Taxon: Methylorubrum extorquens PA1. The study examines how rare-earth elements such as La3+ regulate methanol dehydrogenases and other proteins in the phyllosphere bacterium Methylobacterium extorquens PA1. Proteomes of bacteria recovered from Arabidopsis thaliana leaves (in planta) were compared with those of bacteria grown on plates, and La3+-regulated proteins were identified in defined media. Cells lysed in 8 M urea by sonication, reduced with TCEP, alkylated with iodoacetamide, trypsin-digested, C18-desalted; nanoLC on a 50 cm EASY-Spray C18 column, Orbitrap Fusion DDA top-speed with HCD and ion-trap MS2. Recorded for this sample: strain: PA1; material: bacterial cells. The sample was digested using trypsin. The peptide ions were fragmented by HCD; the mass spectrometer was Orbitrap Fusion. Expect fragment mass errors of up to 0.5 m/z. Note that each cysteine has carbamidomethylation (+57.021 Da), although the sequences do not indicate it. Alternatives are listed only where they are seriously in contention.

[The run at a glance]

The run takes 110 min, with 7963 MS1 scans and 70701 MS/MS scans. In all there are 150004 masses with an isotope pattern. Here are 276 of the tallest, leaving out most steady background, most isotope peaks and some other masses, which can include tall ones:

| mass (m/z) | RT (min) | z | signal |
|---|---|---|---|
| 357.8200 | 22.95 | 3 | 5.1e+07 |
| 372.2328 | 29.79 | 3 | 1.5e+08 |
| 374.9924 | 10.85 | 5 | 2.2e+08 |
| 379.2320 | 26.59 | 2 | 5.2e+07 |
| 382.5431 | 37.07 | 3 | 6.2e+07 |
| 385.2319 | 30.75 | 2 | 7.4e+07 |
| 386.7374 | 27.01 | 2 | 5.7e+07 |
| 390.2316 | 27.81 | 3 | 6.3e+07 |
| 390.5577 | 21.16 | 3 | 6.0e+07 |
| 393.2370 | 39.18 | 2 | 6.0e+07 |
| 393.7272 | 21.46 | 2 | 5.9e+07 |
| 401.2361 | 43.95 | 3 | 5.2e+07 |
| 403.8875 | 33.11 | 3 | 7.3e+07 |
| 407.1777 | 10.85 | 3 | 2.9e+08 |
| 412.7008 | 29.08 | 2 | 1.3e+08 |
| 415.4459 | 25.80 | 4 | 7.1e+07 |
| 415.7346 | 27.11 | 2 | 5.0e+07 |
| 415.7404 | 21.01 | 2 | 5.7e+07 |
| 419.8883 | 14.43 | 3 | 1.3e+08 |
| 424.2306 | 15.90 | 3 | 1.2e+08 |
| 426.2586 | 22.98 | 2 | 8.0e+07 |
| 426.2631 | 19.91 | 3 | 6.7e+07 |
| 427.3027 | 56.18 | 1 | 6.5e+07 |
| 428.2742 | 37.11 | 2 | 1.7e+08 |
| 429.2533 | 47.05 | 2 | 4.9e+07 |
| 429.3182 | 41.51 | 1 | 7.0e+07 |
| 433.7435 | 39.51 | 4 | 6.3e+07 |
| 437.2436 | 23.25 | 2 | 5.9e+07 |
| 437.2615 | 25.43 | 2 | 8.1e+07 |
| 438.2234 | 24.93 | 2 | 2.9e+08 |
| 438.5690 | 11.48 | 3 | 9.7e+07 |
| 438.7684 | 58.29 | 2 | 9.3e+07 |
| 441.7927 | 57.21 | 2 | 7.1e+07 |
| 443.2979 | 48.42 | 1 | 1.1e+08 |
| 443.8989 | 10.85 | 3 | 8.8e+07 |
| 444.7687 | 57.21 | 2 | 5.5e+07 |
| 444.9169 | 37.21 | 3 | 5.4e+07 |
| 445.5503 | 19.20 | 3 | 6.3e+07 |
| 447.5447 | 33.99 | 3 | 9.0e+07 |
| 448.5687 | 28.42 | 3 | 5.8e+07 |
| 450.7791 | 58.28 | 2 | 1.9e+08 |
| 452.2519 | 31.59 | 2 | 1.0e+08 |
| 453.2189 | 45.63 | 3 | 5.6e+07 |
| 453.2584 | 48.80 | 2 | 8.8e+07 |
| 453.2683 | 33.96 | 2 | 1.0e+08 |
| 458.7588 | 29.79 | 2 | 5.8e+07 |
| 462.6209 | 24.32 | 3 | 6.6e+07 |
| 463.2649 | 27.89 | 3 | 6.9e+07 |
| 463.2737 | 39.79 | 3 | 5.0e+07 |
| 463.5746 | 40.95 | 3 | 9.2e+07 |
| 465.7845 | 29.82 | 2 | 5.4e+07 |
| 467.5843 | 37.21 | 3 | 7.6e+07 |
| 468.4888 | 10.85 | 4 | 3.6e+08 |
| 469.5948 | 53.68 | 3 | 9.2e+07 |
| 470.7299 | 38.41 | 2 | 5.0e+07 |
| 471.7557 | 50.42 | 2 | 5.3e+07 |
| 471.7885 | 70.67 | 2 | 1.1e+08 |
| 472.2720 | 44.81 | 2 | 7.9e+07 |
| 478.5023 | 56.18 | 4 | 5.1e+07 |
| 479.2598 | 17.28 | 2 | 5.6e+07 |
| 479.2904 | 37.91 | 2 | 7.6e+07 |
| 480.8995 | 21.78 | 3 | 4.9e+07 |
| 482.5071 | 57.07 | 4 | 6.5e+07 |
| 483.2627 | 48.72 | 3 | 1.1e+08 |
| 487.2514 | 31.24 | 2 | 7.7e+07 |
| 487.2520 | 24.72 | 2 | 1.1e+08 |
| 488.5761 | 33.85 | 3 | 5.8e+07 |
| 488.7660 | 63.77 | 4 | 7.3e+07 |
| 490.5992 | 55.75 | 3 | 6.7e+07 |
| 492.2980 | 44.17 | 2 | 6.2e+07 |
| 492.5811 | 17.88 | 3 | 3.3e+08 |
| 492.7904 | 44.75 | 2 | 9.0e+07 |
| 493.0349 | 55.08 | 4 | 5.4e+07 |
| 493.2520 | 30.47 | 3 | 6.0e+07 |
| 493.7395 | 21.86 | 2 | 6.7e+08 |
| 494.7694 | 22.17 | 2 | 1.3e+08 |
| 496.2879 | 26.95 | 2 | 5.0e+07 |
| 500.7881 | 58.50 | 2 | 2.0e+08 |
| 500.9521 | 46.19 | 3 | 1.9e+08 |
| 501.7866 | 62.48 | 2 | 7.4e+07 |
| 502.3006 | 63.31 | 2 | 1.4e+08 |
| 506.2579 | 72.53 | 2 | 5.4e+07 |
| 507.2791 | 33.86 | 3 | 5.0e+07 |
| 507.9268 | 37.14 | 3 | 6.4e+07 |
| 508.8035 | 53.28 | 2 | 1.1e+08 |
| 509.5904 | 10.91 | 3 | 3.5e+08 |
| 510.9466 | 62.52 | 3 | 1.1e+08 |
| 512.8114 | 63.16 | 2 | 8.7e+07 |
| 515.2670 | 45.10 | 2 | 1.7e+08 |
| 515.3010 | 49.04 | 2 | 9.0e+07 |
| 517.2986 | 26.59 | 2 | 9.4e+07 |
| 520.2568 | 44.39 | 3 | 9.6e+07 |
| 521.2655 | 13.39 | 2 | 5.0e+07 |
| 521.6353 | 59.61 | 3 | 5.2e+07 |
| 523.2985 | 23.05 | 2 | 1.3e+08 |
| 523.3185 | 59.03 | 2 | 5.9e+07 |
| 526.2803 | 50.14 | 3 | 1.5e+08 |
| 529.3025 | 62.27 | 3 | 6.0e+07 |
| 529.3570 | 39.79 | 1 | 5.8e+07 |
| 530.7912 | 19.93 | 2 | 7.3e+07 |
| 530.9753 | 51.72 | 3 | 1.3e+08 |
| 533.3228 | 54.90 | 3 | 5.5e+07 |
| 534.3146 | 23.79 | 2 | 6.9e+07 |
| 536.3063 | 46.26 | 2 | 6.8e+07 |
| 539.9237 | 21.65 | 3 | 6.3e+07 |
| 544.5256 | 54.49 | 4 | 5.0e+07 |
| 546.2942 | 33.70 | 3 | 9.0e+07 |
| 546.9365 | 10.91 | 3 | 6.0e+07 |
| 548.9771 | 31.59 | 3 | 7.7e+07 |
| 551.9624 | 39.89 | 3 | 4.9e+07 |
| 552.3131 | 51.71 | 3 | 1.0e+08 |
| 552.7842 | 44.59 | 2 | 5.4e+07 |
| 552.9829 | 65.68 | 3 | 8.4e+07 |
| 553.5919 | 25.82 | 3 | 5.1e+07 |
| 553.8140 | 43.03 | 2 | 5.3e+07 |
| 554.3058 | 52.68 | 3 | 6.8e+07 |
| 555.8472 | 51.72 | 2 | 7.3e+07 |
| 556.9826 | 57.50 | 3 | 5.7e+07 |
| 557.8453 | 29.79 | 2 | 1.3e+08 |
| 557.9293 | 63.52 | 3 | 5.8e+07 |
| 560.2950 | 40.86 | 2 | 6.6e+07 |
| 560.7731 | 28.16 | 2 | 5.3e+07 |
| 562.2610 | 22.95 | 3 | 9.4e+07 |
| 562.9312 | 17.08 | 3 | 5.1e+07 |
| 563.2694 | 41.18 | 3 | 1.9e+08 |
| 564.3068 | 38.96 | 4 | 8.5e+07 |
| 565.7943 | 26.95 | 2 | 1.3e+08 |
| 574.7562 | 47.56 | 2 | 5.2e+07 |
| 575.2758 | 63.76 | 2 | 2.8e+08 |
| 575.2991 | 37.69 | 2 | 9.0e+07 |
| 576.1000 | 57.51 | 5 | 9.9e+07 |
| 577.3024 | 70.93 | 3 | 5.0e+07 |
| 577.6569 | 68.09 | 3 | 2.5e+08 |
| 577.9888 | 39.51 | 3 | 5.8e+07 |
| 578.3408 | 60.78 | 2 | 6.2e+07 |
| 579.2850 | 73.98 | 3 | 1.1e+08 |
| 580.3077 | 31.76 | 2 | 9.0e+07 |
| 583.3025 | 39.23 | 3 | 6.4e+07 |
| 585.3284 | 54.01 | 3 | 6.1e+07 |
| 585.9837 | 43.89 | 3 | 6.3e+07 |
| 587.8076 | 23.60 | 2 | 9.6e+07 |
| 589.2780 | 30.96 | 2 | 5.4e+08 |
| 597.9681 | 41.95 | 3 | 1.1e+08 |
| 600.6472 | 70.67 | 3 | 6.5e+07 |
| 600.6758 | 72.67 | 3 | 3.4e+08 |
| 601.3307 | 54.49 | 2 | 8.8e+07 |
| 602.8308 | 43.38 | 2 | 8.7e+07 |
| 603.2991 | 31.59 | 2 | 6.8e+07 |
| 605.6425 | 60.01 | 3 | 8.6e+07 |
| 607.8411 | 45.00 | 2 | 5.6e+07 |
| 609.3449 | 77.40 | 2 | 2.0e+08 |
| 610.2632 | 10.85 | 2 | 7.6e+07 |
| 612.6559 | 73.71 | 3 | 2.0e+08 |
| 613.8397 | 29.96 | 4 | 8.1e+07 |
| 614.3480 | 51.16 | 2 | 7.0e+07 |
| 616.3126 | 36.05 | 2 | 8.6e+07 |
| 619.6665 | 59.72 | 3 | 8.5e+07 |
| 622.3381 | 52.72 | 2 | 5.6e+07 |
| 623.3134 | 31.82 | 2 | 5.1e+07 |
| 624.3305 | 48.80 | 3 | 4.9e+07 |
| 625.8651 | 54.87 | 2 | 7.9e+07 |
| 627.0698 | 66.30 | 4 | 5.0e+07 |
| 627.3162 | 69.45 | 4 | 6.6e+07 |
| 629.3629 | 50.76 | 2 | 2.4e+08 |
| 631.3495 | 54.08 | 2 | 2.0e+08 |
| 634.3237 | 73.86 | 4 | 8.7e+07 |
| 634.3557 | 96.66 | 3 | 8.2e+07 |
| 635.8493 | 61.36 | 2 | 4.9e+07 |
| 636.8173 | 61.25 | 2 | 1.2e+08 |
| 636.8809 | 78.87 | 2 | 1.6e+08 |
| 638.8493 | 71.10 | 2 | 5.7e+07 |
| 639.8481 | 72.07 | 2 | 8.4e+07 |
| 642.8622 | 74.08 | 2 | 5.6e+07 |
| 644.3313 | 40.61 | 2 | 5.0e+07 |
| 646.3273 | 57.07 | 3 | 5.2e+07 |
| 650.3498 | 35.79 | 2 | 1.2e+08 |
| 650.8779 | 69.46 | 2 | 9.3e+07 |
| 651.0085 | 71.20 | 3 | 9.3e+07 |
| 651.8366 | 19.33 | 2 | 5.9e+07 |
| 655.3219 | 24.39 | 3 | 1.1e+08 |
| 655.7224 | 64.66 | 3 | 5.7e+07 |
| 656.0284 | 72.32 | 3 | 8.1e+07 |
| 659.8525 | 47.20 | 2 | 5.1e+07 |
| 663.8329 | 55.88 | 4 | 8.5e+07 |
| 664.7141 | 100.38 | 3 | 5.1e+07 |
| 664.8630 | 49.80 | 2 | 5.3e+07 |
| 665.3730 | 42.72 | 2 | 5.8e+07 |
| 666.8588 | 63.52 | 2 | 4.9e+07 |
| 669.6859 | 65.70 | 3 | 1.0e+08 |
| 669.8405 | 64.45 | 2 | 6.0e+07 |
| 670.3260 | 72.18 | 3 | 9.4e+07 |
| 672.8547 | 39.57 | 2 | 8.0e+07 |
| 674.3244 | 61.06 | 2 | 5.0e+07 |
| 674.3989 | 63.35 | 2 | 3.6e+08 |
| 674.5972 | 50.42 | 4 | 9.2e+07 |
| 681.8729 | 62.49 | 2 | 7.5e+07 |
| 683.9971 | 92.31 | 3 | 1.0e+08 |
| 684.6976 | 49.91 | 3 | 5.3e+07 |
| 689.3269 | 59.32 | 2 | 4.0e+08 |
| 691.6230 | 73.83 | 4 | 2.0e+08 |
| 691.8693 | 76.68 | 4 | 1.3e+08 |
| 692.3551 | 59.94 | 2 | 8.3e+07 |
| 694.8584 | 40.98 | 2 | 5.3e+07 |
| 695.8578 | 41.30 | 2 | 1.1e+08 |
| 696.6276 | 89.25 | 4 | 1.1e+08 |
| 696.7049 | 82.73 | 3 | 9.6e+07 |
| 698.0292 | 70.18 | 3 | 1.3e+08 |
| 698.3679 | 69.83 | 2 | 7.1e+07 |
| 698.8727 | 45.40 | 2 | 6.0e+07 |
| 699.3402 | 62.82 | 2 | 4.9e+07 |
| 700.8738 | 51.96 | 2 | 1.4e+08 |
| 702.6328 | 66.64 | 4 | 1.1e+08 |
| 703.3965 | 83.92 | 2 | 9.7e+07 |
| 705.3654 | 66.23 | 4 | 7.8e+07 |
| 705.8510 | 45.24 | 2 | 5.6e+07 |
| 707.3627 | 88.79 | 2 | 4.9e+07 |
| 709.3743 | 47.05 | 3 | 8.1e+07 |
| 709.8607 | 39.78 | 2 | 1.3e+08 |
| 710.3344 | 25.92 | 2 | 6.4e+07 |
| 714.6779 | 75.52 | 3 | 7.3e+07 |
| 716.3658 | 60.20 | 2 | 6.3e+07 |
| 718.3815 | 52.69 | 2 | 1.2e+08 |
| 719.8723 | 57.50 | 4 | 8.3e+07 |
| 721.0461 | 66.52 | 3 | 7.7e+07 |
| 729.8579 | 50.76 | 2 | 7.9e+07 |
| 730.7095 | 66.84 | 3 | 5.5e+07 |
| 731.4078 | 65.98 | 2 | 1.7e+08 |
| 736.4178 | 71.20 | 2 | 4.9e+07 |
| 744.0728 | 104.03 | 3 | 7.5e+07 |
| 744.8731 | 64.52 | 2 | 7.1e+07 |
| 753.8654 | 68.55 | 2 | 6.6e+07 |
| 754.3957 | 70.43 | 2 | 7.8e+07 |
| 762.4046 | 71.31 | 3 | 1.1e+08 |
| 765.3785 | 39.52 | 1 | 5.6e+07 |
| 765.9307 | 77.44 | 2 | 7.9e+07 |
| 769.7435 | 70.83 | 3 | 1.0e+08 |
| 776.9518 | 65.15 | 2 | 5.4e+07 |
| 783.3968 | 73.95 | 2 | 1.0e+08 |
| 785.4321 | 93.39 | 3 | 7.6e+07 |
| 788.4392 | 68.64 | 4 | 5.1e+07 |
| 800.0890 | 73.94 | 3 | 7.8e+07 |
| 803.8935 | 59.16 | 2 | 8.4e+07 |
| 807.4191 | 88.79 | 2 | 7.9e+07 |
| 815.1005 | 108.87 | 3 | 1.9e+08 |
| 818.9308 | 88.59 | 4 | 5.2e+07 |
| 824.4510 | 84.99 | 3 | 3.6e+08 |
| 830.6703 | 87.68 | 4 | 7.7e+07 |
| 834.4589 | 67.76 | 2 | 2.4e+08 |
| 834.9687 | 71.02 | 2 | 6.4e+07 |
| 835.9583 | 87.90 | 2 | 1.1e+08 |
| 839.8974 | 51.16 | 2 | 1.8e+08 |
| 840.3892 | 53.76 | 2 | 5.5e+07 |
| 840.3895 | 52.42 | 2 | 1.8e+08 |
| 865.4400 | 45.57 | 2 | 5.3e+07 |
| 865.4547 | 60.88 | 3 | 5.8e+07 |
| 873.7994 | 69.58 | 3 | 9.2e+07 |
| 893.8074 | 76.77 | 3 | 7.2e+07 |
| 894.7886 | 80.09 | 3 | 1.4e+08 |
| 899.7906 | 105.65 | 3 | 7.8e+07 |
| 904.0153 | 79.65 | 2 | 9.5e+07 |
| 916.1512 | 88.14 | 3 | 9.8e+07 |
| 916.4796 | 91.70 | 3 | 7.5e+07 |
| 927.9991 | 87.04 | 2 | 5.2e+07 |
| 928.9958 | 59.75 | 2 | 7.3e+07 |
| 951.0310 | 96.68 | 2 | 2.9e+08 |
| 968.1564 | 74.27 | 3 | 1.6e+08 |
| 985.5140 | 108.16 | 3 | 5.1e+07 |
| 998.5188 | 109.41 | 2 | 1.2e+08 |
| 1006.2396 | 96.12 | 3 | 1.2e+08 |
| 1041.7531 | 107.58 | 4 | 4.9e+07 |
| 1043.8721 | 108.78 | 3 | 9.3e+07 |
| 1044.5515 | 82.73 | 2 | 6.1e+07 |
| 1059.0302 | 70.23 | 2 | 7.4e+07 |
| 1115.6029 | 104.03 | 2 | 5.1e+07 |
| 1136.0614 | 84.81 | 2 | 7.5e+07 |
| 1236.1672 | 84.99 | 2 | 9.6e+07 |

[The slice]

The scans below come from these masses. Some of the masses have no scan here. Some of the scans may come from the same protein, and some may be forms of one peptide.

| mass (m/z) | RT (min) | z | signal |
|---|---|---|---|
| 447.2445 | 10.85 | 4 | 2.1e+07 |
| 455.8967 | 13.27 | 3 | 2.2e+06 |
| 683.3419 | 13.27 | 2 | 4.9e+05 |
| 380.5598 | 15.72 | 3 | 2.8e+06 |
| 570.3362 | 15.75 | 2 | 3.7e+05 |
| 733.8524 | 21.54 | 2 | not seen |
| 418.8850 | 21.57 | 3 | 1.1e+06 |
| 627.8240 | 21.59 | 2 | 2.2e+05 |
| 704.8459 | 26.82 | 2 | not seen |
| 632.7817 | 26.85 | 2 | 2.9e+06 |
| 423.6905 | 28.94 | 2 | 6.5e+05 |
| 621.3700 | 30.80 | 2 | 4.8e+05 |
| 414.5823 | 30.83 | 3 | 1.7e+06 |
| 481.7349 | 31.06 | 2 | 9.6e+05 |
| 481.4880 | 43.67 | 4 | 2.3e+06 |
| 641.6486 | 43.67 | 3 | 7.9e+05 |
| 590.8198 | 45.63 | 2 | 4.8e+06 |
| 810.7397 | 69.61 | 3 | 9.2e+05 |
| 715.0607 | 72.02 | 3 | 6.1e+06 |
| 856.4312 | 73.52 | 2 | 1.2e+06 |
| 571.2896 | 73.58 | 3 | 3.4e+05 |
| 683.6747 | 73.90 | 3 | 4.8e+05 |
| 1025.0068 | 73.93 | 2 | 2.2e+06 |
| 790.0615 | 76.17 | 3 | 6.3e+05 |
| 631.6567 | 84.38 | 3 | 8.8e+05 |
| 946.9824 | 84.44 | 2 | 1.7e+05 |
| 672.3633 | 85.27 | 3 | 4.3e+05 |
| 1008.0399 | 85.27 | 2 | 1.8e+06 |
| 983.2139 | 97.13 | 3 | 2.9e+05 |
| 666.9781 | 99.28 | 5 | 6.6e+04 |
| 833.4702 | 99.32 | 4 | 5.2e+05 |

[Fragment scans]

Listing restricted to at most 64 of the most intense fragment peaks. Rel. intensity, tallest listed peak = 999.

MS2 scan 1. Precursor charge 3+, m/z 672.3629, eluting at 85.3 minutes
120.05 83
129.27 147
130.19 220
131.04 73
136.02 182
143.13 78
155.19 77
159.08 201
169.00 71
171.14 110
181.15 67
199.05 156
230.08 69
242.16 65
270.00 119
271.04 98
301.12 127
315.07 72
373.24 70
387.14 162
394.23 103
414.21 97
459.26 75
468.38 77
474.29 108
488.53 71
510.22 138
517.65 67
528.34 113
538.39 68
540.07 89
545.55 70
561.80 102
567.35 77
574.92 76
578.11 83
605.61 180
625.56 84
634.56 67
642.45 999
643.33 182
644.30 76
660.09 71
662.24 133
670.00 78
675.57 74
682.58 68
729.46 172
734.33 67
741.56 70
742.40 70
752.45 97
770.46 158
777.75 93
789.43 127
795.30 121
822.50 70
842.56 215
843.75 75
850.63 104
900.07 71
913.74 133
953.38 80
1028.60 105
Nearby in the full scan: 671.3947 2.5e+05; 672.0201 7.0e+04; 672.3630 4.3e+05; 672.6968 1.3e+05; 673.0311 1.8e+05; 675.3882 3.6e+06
Ranking:
* ATQINFNPTWTVPASIVR, probability 99%
Source protein: L,D-transpeptidase family protein (KEC54_08040, A0A1P8QIM4, Methylorubrum extorquens)
Fragment assignments:
120.05 immonium F
155.19 b2-H2O
159.08 immonium W
301.12 b3
387.14 y3
414.21 b4
474.29 y4
510.22 b5-H2O
528.34 b5
642.45 y6
643.33 y6 isotope
741.56 y7
789.43 b7
842.56 y8
843.75 y8 isotope
1028.60 y9

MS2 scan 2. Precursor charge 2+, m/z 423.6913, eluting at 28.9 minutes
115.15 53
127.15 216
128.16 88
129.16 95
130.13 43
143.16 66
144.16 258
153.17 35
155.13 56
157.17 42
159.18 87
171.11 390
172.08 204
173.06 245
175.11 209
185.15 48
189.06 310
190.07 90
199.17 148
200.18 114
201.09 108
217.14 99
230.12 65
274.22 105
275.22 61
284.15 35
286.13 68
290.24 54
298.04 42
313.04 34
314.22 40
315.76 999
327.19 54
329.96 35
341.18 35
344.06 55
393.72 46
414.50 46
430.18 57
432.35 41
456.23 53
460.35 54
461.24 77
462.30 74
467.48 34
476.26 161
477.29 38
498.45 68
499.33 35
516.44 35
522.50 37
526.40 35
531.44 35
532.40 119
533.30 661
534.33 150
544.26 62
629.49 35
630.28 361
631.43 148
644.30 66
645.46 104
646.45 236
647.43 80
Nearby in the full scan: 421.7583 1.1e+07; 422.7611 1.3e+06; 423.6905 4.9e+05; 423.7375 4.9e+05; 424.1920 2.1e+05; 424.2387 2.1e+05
Ranking:
* DTPGWDR, probability 98%
Source protein: L,D-transpeptidase family protein (KEC54_08040, A0A1P8QIM4, Methylorubrum extorquens)
Fragment assignments:
157.17 y1-H2O
159.18 immonium W
175.11 y1
189.06 a2
199.17 b2-H2O
217.14 b2
286.13 a3
290.24 y2
314.22 b3
315.76 y5 2+
476.26 y3
477.29 y3 isotope
533.30 y4
534.33 y4 isotope
630.28 y5
631.43 y5 isotope
644.30 a6

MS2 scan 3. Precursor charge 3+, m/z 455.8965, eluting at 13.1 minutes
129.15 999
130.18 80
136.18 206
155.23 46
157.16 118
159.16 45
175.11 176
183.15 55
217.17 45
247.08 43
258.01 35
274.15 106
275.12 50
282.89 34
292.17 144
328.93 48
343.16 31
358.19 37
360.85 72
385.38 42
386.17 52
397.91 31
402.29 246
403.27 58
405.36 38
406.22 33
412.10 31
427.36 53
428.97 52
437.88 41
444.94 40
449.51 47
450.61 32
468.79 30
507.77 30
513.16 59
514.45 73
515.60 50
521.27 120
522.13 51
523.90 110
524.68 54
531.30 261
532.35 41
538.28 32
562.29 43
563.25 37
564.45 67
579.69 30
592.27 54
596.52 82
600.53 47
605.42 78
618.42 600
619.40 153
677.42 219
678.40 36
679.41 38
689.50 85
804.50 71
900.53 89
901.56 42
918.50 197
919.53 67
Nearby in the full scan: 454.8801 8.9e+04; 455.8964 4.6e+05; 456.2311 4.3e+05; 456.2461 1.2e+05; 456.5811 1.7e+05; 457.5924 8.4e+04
Ranking:
* GVYKNDASEQVR, probability 99%
Source protein: GTP cyclohydrolase 1 (folE, Q84FV8, Methylorubrum extorquens)
Fragment assignments:
129.15 a2
136.18 immonium Y
157.16 b2
175.11 y1
274.15 y2
292.17 a3
402.29 y3
403.27 y3 isotope
523.90 y9 2+
531.30 y4
532.35 y4 isotope
562.29 b5
596.52 b11 2+ or y10-H2O 2+
605.42 y10 2+
618.42 y5
619.40 y5 isotope
677.42 b6
678.40 b6 isotope
689.50 y6
804.50 y7
918.50 y8
919.53 y8 isotope

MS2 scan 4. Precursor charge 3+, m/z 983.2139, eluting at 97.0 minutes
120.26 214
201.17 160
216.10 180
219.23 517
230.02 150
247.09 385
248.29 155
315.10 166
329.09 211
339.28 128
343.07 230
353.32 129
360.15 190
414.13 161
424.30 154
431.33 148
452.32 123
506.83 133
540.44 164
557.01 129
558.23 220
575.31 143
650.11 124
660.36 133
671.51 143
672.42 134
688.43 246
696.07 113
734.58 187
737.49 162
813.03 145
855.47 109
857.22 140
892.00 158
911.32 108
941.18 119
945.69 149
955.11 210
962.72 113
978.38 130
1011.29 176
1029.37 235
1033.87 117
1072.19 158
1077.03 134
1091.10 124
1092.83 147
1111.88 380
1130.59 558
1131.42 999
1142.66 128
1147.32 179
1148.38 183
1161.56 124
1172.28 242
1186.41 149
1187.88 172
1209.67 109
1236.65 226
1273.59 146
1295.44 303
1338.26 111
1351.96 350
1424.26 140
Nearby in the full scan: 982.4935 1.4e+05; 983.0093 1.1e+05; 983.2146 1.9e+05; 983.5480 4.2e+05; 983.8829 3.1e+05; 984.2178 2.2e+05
Ranking:
* FVITNIPAALVQTVEN[+0.9840]GQVVTLHAAGVGK, probability 80%
Source protein: L,D-transpeptidase family protein (KEC54_08040, A0A1P8QIM4, Methylorubrum extorquens), if the peptide is right
Fragment assignments:
216.10 y5 2+
219.23 a2
247.09 b2
360.15 y4 or b3
431.33 y5
558.23 b5-NH3
575.31 b5
660.36 a6
688.43 b6
734.58 b14 2+
1011.29 y20 2+
1130.59 y23 2+
1236.65 y13

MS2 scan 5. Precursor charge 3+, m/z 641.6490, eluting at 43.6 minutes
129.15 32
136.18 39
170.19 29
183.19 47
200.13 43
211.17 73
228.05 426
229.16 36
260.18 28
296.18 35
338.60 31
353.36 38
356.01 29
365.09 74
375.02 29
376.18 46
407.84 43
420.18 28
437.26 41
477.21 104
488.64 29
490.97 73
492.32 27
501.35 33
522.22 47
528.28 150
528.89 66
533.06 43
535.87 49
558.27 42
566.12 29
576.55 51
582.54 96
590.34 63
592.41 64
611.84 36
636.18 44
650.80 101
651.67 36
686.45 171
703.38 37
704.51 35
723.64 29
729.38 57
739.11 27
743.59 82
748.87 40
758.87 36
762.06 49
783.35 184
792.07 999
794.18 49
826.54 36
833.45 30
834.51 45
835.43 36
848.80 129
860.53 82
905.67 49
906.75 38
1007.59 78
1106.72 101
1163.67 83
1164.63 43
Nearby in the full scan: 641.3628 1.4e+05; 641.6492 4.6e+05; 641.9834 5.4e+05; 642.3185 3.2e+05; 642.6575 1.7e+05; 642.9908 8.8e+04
Ranking:
* INIPNAHGVFMHDTNSR, probability 99%
Source protein: L,D-transpeptidase family protein (KEC54_08040, A0A1P8QIM4, Methylorubrum extorquens)
Fragment assignments:
228.05 b2
376.18 y3
477.21 y4
528.28 y14 3+
582.54 y10 2+
592.41 y5
650.80 y11 2+
686.45 y12 2+
729.38 y6
743.59 y13 2+ or b7-NH3
783.35 y14-H2O 2+ or y14-NH3 2+
792.07 y14 2+
848.80 y15 2+
860.53 y7
905.67 y16 2+
1007.59 y8
1106.72 y9
1163.67 y10
1164.63 y10 isotope

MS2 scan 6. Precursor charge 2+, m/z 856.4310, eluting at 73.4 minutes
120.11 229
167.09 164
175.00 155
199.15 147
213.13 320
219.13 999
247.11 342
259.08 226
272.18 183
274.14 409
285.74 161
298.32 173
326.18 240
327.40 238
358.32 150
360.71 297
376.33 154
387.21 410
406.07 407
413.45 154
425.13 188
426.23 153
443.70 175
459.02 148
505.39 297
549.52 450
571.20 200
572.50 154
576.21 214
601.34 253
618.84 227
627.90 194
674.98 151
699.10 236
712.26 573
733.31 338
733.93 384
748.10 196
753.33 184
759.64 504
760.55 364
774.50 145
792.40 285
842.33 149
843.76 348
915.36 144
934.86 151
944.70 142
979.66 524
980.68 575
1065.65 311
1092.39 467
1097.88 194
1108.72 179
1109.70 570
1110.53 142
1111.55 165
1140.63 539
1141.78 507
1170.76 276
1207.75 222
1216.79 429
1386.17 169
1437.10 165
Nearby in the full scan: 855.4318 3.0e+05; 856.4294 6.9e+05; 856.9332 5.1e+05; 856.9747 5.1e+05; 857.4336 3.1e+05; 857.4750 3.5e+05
Ranking:
* VFEEVEGYSDAVLVR, probability 99%
Source protein: GTP cyclohydrolase 1 (folE, Q84FV8, Methylorubrum extorquens)
Fragment assignments:
120.11 immonium F
175.00 y1
219.13 a2
247.11 b2
274.14 y2
387.21 y3
576.21 a5
733.31 b6
979.66 y9
1207.75 y11

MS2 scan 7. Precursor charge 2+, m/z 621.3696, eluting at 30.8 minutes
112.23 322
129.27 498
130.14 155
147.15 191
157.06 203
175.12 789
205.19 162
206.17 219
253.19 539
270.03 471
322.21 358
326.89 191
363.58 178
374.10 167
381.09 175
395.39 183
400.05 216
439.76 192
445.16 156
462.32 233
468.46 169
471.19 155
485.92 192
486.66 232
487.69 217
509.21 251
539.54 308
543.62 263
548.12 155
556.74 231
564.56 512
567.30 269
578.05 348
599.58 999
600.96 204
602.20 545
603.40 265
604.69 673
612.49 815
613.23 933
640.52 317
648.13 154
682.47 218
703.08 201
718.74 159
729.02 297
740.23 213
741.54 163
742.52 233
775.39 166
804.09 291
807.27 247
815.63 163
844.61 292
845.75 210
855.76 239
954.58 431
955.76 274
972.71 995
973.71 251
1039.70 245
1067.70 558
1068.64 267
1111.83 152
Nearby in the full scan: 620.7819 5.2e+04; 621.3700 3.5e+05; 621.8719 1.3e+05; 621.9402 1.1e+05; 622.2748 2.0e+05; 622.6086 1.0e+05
Ranking:
* LRQLETNVIR, probability 99%
Source protein: L,D-transpeptidase family protein (KEC54_08040, A0A1P8QIM4, Methylorubrum extorquens)
Fragment assignments:
175.12 y1
253.19 b2-NH3
602.20 y5
612.49 precursor-H2O 2+
613.23 precursor-NH3 2+
640.52 b5
741.54 b6
844.61 y7
954.58 b8
955.76 b8 isotope
972.71 y8
973.71 y8 isotope
1067.70 b9
1068.64 b9 isotope

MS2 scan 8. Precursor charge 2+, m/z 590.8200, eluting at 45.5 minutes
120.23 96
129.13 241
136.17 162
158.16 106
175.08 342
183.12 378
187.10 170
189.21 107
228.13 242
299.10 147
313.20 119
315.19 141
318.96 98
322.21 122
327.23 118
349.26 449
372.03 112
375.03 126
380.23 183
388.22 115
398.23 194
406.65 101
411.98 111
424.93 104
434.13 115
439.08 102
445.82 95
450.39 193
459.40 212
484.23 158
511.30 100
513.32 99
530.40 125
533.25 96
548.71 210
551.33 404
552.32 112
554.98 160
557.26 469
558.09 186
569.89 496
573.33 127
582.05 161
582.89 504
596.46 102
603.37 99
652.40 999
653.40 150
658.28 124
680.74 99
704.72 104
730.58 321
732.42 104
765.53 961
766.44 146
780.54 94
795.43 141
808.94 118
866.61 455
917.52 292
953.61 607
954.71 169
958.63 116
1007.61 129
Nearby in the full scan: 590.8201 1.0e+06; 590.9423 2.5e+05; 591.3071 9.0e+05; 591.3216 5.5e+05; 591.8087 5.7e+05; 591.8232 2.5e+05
Ranking:
* AGVSTITTQFR, probability 99%
Source protein: GTP cyclohydrolase 1 (folE, Q84FV8, Methylorubrum extorquens)
Fragment assignments:
120.23 immonium F
129.13 b2
158.16 y1-NH3
175.08 y1
228.13 b3
315.19 b4
322.21 y2
398.23 b5-H2O
450.39 y3
511.30 b6-H2O
551.33 y4
552.32 y4 isotope
582.05 precursor-H2O 2+
652.40 y5
653.40 y5 isotope
765.53 y6
766.44 y6 isotope
866.61 y7
953.61 y8
954.71 y8 isotope

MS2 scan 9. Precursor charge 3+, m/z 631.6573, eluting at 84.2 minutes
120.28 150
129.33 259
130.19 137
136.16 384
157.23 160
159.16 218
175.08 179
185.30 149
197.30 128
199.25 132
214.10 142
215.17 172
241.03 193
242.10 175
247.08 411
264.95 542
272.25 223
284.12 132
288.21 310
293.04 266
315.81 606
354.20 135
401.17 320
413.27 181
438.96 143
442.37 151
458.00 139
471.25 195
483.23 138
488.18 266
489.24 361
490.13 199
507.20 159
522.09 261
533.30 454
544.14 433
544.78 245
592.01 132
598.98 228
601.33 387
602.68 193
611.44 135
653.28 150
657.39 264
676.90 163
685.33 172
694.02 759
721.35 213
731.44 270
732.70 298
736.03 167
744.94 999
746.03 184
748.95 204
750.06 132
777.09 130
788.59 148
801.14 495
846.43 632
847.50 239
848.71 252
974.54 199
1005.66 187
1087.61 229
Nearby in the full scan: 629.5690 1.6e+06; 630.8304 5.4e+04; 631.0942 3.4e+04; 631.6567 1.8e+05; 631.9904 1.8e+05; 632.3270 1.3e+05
Compared with scan 2, the neutral mass is about 1046.58 Da heavier. Recurring here: scan 2's y1, y4 and y5 2+.
Ranking:
* EYITWLLKDTPGWDR, probability 99%
Source protein: L,D-transpeptidase family protein (KEC54_08040, A0A1P8QIM4, Methylorubrum extorquens)
Fragment assignments:
136.16 immonium Y
159.16 immonium W
175.08 y1
315.81 y5 2+
401.17 y10 3+
489.24 b4-H2O
507.20 b4
533.30 y4
544.14 y9 2+
694.02 y11 2+
731.44 y6
801.14 y13 2+
846.43 y7
847.50 y7 isotope
974.54 y8
1087.61 y9

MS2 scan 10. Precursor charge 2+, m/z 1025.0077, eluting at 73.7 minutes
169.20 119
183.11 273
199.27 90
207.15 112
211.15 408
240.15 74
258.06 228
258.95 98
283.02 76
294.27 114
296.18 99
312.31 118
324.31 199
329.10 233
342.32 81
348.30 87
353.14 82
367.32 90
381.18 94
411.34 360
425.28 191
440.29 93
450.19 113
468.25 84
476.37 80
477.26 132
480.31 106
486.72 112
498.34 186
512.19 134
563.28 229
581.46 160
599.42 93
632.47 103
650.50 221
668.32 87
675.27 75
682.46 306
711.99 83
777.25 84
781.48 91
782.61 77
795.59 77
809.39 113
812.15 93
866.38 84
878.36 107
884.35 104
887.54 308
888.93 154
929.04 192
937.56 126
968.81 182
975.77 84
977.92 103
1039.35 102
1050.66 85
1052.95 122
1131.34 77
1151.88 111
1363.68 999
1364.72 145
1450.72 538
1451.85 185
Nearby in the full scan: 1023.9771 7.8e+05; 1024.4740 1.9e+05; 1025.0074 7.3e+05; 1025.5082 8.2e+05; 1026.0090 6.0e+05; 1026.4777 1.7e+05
Ranking:
* SSTPILSPDTIAATESMAEK, probability 90%
Source protein: L,D-transpeptidase family protein (KEC54_08040, A0A1P8QIM4, Methylorubrum extorquens)
Fragment assignments:
258.06 b3-H2O
468.25 b5-H2O
581.46 b6-H2O
599.42 b6
668.32 b7-H2O
682.46 y13 2+
795.59 y7
866.38 y8
887.54 y17 2+
937.56 y9
1050.66 y10
1363.68 y13
1364.72 y13 isotope
1450.72 y14
1451.85 y14 isotope

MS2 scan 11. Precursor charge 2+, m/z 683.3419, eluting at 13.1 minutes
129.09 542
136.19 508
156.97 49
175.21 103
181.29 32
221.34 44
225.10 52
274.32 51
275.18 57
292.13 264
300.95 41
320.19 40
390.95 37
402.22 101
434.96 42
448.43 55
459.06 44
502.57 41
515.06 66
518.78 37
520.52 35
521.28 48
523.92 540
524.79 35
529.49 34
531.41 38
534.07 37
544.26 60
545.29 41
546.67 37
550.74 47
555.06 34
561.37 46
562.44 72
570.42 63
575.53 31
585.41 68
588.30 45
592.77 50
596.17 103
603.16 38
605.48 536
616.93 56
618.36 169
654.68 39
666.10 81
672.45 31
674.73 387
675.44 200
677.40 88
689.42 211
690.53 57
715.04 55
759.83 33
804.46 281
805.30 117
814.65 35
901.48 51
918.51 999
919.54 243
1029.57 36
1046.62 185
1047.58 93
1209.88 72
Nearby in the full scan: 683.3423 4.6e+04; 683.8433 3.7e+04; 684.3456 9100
The same neutral mass as scan 3, at another charge and at about the same time. Shared peaks include scan 3's y3, y4, y5, y6, y7, y8, y9 2+ and y10 2+.
Ranking:
* GVYKNDASEQVR, probability 99%
Source protein: GTP cyclohydrolase 1 (folE, Q84FV8, Methylorubrum extorquens)
Fragment assignments:
129.09 a2
136.19 immonium Y
175.21 y1
274.32 y2
292.13 a3
320.19 b3
402.22 y3
448.43 b4
523.92 y9 2+
531.41 y4
544.26 b5-H2O
562.44 b5
605.48 y10 2+
618.36 y5
672.45 y6-NH3
674.73 precursor-H2O 2+
677.40 b6
689.42 y6
690.53 y6 isotope
804.46 y7
805.30 y7 isotope
901.48 y8-NH3
918.51 y8
919.54 y8 isotope
1029.57 y9-NH3
1046.62 y9
1047.58 y9 isotope

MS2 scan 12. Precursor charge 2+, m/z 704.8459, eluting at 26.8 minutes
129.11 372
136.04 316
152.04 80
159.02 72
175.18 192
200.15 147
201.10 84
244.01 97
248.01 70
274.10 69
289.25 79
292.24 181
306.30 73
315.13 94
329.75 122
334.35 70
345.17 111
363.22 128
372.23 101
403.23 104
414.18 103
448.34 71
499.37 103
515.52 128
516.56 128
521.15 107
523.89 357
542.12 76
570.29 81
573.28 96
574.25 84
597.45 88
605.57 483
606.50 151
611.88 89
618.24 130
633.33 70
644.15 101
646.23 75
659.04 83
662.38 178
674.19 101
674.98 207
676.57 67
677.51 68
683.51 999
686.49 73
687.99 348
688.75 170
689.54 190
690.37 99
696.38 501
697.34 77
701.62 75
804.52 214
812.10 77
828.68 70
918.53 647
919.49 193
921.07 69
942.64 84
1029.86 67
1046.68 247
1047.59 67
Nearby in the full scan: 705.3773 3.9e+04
Compared with scan 11, this peptide measures about 43.01 Da heavier. The peaks in common include scan 11's y1, y6, y7, y8, y9, y9 2+ and y10 2+. Shifted by that mass: scan 11's b3 to 363.22.
Ranking:
* [+43.0058]-GVYKNDASEQVR, probability 80%
Source protein: GTP cyclohydrolase 1 (folE, Q84FV8, Methylorubrum extorquens), if the peptide is right
Fragment assignments:
136.04 immonium Y
175.18 y1
200.15 b2
345.17 b3-H2O or y6 2+
363.22 b3
523.89 y9 2+
605.57 y10 2+
689.54 y6
690.37 y6 isotope
804.52 y7
918.53 y8
919.49 y8 isotope
1046.68 y9
1047.59 y9 isotope

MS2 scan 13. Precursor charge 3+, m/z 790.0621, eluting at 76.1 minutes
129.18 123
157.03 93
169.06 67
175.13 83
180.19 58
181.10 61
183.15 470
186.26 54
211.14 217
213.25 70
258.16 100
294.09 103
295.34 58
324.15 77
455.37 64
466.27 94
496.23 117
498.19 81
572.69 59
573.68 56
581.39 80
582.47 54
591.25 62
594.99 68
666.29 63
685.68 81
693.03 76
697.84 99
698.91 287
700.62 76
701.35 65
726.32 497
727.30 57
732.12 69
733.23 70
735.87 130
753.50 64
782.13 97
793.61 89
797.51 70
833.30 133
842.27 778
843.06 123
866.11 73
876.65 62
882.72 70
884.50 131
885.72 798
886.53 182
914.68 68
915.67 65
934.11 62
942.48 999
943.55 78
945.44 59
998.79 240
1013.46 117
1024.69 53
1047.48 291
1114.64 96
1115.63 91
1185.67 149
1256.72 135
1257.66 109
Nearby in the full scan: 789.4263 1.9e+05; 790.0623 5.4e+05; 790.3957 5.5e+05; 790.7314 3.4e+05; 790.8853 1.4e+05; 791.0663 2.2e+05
Compared with scan 10, this peptide measures about 319.16 Da heavier. Moved by the same mass, divided by the ion's charge: scan 10's y7 to 1114.64 (y9 here), y8 to 1185.67 (y10 here), y9 to 1256.72 (y11 here), y13 2+ to 842.27 (y15 2+ here), y17 2+ to 1047.48 (y19 2+ here).
Ranking:
* SSTPILSPDTIAATESMAEKYR, probability 99%
Source protein: L,D-transpeptidase family protein (KEC54_08040, A0A1P8QIM4, Methylorubrum extorquens)
Fragment assignments:
175.13 b2 or y1
258.16 b3-H2O
466.27 y3
581.39 b6-H2O
685.68 y12 2+
735.87 y13 2+
793.61 y14 2+
797.51 y6
842.27 y15 2+
876.65 y16-H2O 2+
884.50 y7
885.72 y16 2+
998.79 y18 2+
1013.46 y8
1047.48 y19 2+
1114.64 y9
1185.67 y10
1256.72 y11
1257.66 y11 isotope

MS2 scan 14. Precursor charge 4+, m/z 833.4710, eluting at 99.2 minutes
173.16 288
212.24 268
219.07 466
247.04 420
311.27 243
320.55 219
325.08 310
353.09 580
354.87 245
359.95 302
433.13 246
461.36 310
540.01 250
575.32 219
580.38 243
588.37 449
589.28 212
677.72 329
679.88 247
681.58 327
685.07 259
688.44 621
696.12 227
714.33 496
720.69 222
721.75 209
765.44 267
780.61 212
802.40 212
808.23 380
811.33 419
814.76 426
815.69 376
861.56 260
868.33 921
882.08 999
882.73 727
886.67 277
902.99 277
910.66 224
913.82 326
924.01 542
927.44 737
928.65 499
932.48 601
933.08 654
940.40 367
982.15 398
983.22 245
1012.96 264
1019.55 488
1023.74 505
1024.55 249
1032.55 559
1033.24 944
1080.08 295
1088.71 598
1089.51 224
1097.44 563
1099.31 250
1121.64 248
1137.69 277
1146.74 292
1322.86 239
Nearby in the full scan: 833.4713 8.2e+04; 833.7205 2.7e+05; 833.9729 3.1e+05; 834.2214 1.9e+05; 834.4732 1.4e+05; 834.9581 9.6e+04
Ranking:
* FVITNIPAALVQTVENGQVVTLHAAGVGKIDR, probability 99%
Source protein: L,D-transpeptidase family protein (KEC54_08040, A0A1P8QIM4, Methylorubrum extorquens)
Fragment assignments:
219.07 a2
247.04 b2
461.36 b4
575.32 b5
588.37 y5
589.28 y5 isotope
685.07 b13 2+
688.44 b6
811.33 y16 2+
868.33 y17 2+
882.08 y26 3+
886.67 y9
910.66 b9-NH3
927.44 b9
932.48 y18 2+
982.15 y19 2+
1023.74 y10
1024.55 y10 isotope
1032.55 y20 2+
1121.64 b11-H2O

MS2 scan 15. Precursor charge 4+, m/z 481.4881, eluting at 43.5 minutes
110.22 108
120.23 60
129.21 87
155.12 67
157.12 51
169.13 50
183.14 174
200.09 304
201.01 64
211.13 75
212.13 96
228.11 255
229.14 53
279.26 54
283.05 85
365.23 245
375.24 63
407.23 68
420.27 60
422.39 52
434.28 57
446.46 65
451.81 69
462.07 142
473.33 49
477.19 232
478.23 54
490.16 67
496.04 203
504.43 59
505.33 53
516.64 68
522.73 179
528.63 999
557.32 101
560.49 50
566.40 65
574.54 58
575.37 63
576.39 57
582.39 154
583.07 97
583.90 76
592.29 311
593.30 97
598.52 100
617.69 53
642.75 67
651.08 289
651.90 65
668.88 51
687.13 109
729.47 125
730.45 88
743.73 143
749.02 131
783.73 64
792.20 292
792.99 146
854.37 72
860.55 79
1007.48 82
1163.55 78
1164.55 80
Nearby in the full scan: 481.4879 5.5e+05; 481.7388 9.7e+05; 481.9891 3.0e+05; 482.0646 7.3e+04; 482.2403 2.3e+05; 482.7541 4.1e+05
The same neutral mass as scan 5, in a different charge state and at about the same time. The peaks in common include scan 5's y6, y7, y8, y10, y10 2+, y11 2+, y14 2+ and y14 3+.
Ranking:
* INIPNAHGVFMHDTNSR, probability 99%
Source protein: L,D-transpeptidase family protein (KEC54_08040, A0A1P8QIM4, Methylorubrum extorquens)
Fragment assignments:
110.22 immonium H
120.23 immonium F
157.12 y1-H2O
200.09 a2
211.13 b2-NH3
228.11 b2
365.23 y6 2+
420.27 b4-H2O
477.19 y4
478.23 y4 isotope
496.04 y13 3+ or y8-NH3 2+
504.43 y8 2+
528.63 y14 3+
582.39 y10 2+
592.29 y5
593.30 y5 isotope
651.08 y11 2+
729.47 y6
743.73 y13 2+
792.20 y14 2+
860.55 y7
1007.48 y8
1163.55 y10

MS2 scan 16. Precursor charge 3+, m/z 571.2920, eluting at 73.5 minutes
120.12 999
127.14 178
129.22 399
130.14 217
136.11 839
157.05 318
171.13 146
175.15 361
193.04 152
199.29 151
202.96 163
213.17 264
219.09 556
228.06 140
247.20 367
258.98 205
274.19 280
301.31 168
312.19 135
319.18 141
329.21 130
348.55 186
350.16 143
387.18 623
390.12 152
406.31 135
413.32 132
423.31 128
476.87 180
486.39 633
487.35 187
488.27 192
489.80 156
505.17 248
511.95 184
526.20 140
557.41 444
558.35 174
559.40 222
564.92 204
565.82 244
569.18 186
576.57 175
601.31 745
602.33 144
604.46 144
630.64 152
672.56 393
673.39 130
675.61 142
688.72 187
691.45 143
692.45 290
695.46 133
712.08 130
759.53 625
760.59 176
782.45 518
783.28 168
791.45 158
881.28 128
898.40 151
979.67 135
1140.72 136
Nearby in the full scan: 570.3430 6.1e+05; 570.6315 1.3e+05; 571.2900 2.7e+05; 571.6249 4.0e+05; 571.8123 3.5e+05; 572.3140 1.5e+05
The same neutral mass as scan 6, in a different charge state and at about the same time. Shared peaks include that scan's b2, y1, y2, y3 and y9.
Ranking:
* VFEEVEGYSDAVLVR, probability 99%
Source protein: GTP cyclohydrolase 1 (folE, Q84FV8, Methylorubrum extorquens)
Fragment assignments:
120.12 immonium F
136.11 immonium Y
157.05 y1-H2O
175.15 y1
219.09 a2
247.20 b2
274.19 y2
387.18 y3
486.39 y4
487.35 y4 isotope
505.17 b4
511.95 b9-H2O 2+
557.41 y5
558.35 y5 isotope
604.46 y11 2+ or b5
672.56 y6
673.39 y6 isotope
759.53 y7
760.59 y7 isotope
979.67 y9

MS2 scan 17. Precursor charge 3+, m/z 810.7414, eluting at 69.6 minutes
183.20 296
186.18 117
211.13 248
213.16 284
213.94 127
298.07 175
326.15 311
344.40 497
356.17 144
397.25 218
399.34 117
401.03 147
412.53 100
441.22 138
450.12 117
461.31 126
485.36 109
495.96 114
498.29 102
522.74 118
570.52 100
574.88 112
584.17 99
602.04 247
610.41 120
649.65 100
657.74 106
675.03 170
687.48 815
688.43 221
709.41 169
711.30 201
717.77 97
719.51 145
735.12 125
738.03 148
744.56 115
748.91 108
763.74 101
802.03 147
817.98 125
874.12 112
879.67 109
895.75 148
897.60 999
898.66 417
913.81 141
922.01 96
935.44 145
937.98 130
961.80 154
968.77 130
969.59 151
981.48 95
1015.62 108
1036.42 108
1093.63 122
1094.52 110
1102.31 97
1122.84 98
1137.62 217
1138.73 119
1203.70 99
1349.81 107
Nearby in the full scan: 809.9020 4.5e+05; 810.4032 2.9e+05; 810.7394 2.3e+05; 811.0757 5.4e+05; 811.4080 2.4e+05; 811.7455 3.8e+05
Ranking:
* [+43.0058]-GANDPGRPDITPDIAPLPESAQR, probability 35%
Source protein: GTP cyclohydrolase 1 (folE, Q84FV8, Methylorubrum extorquens), if the peptide is right
Fragment assignments:
344.40 y6 2+
356.17 b7 2+ or y3-H2O
401.03 y7 2+ or b4
461.31 y4
498.29 b5
687.48 y6
688.43 y6 isotope
711.30 b7
897.60 y8
898.66 y8 isotope
968.77 y9
1015.62 y19 2+
1036.42 b10
1137.62 b11
1138.73 b11 isotope
1349.81 b13

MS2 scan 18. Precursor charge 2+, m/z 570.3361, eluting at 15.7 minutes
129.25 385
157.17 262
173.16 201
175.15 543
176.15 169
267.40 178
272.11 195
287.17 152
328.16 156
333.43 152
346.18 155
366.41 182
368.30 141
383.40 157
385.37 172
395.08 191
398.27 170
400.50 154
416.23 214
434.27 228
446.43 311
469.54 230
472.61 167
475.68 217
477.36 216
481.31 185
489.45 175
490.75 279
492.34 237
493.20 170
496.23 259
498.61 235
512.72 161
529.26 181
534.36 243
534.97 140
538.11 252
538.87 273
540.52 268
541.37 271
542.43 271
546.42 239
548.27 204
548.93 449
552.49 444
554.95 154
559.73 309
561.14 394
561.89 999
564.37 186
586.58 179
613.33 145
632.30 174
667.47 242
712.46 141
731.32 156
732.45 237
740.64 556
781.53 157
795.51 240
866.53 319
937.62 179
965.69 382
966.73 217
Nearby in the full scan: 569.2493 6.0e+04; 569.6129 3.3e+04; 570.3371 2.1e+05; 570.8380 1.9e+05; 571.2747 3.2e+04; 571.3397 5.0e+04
Ranking:
* VGSRGPAVAAVR, probability 95%
Source protein: L,D-transpeptidase family protein (KEC54_08040, A0A1P8QIM4, Methylorubrum extorquens)
Fragment assignments:
129.25 a2
157.17 b2
175.15 y1
398.27 y4-H2O or b9 2+
416.23 y4
492.34 y10 2+
561.14 precursor-H2O 2+
740.64 y8
795.51 b9
866.53 b10
937.62 a11
965.69 b11
966.73 b11 isotope

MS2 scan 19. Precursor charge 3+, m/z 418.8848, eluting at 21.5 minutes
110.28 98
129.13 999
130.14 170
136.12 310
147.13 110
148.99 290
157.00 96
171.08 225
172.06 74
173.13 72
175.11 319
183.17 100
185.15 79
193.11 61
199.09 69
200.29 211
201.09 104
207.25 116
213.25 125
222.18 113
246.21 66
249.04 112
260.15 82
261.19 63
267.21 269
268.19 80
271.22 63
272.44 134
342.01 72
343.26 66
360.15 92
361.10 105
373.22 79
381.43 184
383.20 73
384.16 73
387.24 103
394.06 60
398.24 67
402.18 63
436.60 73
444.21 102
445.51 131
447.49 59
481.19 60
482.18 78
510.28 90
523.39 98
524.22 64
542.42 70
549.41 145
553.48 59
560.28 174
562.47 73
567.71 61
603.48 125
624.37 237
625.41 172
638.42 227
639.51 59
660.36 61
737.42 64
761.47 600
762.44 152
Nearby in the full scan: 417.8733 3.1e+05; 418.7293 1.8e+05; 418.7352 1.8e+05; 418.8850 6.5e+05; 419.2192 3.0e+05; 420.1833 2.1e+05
Ranking:
* MYAKPDSTTLK, probability 99%
Source protein: GTP cyclohydrolase 1 (folE, Q84FV8, Methylorubrum extorquens)
Fragment assignments:
129.13 y1-H2O
136.12 immonium Y
147.13 y1
260.15 y2
267.21 a2
343.26 y3-H2O
361.10 y3
381.43 y7 2+
445.51 y8 2+
549.41 y5
562.47 y10 2+
761.47 y7
762.44 y7 isotope

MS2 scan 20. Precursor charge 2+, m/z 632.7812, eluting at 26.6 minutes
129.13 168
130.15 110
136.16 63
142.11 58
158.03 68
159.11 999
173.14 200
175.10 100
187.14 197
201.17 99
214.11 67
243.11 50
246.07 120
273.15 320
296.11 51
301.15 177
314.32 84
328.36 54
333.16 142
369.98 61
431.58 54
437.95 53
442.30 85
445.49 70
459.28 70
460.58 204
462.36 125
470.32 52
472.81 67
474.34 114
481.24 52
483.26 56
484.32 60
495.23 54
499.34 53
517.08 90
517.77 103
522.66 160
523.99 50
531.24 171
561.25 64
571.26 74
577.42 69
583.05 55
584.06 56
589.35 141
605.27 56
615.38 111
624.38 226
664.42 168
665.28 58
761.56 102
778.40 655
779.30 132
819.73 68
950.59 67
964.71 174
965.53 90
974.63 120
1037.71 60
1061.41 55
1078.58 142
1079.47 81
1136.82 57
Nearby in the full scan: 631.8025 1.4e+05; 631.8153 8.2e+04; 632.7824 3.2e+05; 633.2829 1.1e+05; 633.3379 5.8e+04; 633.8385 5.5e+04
Ranking:
* SVNWNSDEGTR, probability 99%
Source protein: L,D-transpeptidase family protein (KEC54_08040, A0A1P8QIM4, Methylorubrum extorquens)
Fragment assignments:
175.10 y1
187.14 b2
273.15 a3
301.15 b3
459.28 a4
462.36 y4
470.32 b4-NH3
577.42 y5
589.35 y10 2+
664.42 y6
665.28 y6 isotope
778.40 y7
779.30 y7 isotope
1078.58 y9
1079.47 y9 isotope

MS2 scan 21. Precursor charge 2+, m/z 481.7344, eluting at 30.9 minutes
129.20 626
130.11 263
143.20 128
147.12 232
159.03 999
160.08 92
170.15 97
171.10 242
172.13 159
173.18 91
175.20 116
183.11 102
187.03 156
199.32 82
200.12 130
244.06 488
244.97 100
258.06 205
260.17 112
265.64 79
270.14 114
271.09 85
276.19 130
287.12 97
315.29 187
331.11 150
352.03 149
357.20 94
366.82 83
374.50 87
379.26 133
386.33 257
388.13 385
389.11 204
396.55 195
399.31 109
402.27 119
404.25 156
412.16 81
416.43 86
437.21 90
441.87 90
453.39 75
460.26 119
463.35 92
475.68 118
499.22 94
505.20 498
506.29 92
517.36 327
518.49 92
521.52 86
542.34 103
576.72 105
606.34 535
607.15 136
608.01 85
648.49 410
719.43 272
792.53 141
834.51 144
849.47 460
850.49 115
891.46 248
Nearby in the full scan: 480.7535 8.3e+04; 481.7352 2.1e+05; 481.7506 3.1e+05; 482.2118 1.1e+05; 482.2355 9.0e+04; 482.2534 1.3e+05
Ranking:
* AGDAMDAALK, probability 99%
Source protein: GTP cyclohydrolase 1 (folE, Q84FV8, Methylorubrum extorquens)
Fragment assignments:
129.20 b2
147.12 y1
244.06 b3
260.17 y2
287.12 a4
315.29 b4
331.11 y3
402.27 y4
517.36 y5
518.49 y5 isotope
648.49 y6
719.43 y7
834.51 y8
891.46 y9

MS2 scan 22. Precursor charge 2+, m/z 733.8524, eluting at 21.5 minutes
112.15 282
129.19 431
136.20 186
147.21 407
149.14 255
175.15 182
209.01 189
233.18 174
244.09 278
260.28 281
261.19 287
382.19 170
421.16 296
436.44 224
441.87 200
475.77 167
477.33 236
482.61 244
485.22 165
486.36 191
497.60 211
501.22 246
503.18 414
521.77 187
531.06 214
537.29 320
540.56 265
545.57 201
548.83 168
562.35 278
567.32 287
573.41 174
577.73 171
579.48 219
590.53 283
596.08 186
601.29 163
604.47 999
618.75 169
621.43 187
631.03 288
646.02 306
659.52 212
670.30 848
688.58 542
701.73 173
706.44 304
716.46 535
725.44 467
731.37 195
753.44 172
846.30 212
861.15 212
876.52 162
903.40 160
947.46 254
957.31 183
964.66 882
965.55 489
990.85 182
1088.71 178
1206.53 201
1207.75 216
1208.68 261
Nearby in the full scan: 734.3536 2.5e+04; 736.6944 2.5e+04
Ranking:
* MQKDPNYLTDNK, probability 99%
Source protein: L,D-transpeptidase family protein (KEC54_08040, A0A1P8QIM4, Methylorubrum extorquens)
Fragment assignments:
129.19 y1-H2O
136.20 immonium Y
147.21 y1
260.28 b2
261.19 y2
477.33 y4
485.22 b4-H2O
486.36 b4-NH3
503.18 b4
540.56 y9 2+
573.41 y5-NH3
590.53 y5
604.47 y10 2+
753.44 y6
964.66 y8
965.55 y8 isotope
1206.53 b10
1207.75 y10

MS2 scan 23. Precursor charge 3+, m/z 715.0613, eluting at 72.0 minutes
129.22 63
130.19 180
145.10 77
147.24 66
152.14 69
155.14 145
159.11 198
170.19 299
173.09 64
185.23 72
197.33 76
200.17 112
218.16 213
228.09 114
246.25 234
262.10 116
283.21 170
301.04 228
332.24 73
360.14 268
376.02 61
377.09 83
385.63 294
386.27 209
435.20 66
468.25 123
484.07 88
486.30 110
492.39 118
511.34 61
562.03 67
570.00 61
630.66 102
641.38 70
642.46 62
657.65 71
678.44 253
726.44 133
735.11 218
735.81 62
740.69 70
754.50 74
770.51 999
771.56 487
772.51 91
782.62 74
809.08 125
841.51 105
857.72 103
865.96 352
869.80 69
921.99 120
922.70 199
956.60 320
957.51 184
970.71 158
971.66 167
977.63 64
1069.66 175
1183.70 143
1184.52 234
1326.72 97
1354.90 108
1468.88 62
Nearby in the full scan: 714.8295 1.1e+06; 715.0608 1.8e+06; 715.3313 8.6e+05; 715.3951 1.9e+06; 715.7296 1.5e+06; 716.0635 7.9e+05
Relative to scan 1, this peptide measures about 128.10 Da heavier. Shared peaks include that scan's b3. Shifted by that mass: scan 1's y6 to 770.51 (y7 here), y7 to 869.80 (y8 here), y8 to 970.71 (y9 here).
Ranking:
* ATQINFNPTWTVPASIVRK, probability 98%
Source protein: L,D-transpeptidase family protein (KEC54_08040, A0A1P8QIM4, Methylorubrum extorquens)
Fragment assignments:
129.22 y1-H2O
130.19 y1-NH3
145.10 a2
147.24 y1
152.14 y2 2+
155.14 b2-H2O
159.11 immonium W
173.09 b2
283.21 b3-H2O
301.04 b3
486.30 y9 2+
511.34 b5-NH3
570.00 y10-H2O 2+
735.11 y13 2+
735.81 b13 2+
770.51 y7
865.96 y15 2+
869.80 y8
921.99 y16 2+
970.71 y9
1354.90 y12
1468.88 y13

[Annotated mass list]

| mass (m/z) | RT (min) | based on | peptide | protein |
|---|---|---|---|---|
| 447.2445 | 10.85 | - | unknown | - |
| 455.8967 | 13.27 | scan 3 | GVYKNDASEQVR | folE |
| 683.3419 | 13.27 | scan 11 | GVYKNDASEQVR | folE |
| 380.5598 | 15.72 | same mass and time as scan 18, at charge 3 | VGSRGPAVAAVR | L,D-transpeptidase family protein (A0A1P8QIM4) |
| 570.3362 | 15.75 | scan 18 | VGSRGPAVAAVR | L,D-transpeptidase family protein (A0A1P8QIM4) |
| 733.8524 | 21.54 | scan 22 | MQKDPNYLTDNK | L,D-transpeptidase family protein (A0A1P8QIM4) |
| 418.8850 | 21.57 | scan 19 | MYAKPDSTTLK | folE |
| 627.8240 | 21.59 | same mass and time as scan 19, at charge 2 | MYAKPDSTTLK | folE |
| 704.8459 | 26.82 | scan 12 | [+43.0058]-GVYKNDASEQVR (uncertain) | folE, if the peptide is right |
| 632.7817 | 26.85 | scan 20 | SVNWNSDEGTR | L,D-transpeptidase family protein (A0A1P8QIM4) |
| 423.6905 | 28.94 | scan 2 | DTPGWDR | L,D-transpeptidase family protein (A0A1P8QIM4) |
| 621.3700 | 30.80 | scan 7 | LRQLETNVIR | L,D-transpeptidase family protein (A0A1P8QIM4) |
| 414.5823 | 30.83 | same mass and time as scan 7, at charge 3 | LRQLETNVIR | L,D-transpeptidase family protein (A0A1P8QIM4) |
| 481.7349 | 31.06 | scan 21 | AGDAMDAALK | folE |
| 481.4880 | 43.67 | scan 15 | INIPNAHGVFMHDTNSR | L,D-transpeptidase family protein (A0A1P8QIM4) |
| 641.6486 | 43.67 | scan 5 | INIPNAHGVFMHDTNSR | L,D-transpeptidase family protein (A0A1P8QIM4) |
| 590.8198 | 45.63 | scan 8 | AGVSTITTQFR | folE |
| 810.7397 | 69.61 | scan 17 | [+43.0058]-GANDPGRPDITPDIAPLPESAQR (only a guess) | folE, if the peptide is right |
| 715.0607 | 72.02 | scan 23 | ATQINFNPTWTVPASIVRK | L,D-transpeptidase family protein (A0A1P8QIM4) |
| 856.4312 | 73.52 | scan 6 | VFEEVEGYSDAVLVR | folE |
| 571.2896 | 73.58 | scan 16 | VFEEVEGYSDAVLVR | folE |
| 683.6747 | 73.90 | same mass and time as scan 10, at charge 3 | SSTPILSPDTIAATESMAEK | L,D-transpeptidase family protein (A0A1P8QIM4) |
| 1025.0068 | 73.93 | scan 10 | SSTPILSPDTIAATESMAEK | L,D-transpeptidase family protein (A0A1P8QIM4) |
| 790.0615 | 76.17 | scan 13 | SSTPILSPDTIAATESMAEKYR | L,D-transpeptidase family protein (A0A1P8QIM4) |
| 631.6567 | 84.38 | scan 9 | EYITWLLKDTPGWDR | L,D-transpeptidase family protein (A0A1P8QIM4) |
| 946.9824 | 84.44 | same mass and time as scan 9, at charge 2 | EYITWLLKDTPGWDR | L,D-transpeptidase family protein (A0A1P8QIM4) |
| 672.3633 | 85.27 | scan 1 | ATQINFNPTWTVPASIVR | L,D-transpeptidase family protein (A0A1P8QIM4) |
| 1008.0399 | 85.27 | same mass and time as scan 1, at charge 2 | ATQINFNPTWTVPASIVR | L,D-transpeptidase family protein (A0A1P8QIM4) |
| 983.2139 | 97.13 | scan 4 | FVITNIPAALVQTVEN[+0.9840]GQVVTLHAAGVGK (uncertain) | L,D-transpeptidase family protein (A0A1P8QIM4), if the peptide is right |
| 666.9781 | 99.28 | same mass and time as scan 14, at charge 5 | FVITNIPAALVQTVENGQVVTLHAAGVGKIDR | L,D-transpeptidase family protein (A0A1P8QIM4) |
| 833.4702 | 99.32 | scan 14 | FVITNIPAALVQTVENGQVVTLHAAGVGKIDR | L,D-transpeptidase family protein (A0A1P8QIM4) |

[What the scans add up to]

- Scans 1, 2, 5, 7, 9, 10, 13, 14, 15, 18, 20, 22 and 23: 12 peptides of L,D-transpeptidase family protein (KEC54_08040, A0A1P8QIM4, Methylorubrum extorquens). These scans cover residues 54-75, 94-105, 163-172, 184-215, 224-242, 248-259, 273-283, 302-318 and 340-354 of its 434 residues. Scan 4 may belong here too.
- Scans 3, 6, 8, 11, 16, 19 and 21: 5 peptides of GTP cyclohydrolase 1 (folE, Q84FV8, Methylorubrum extorquens). These scans cover residues 1-11, 17-26, 135-149 and 237-259 of its 269 residues. Scans 12 and 17 may belong here too.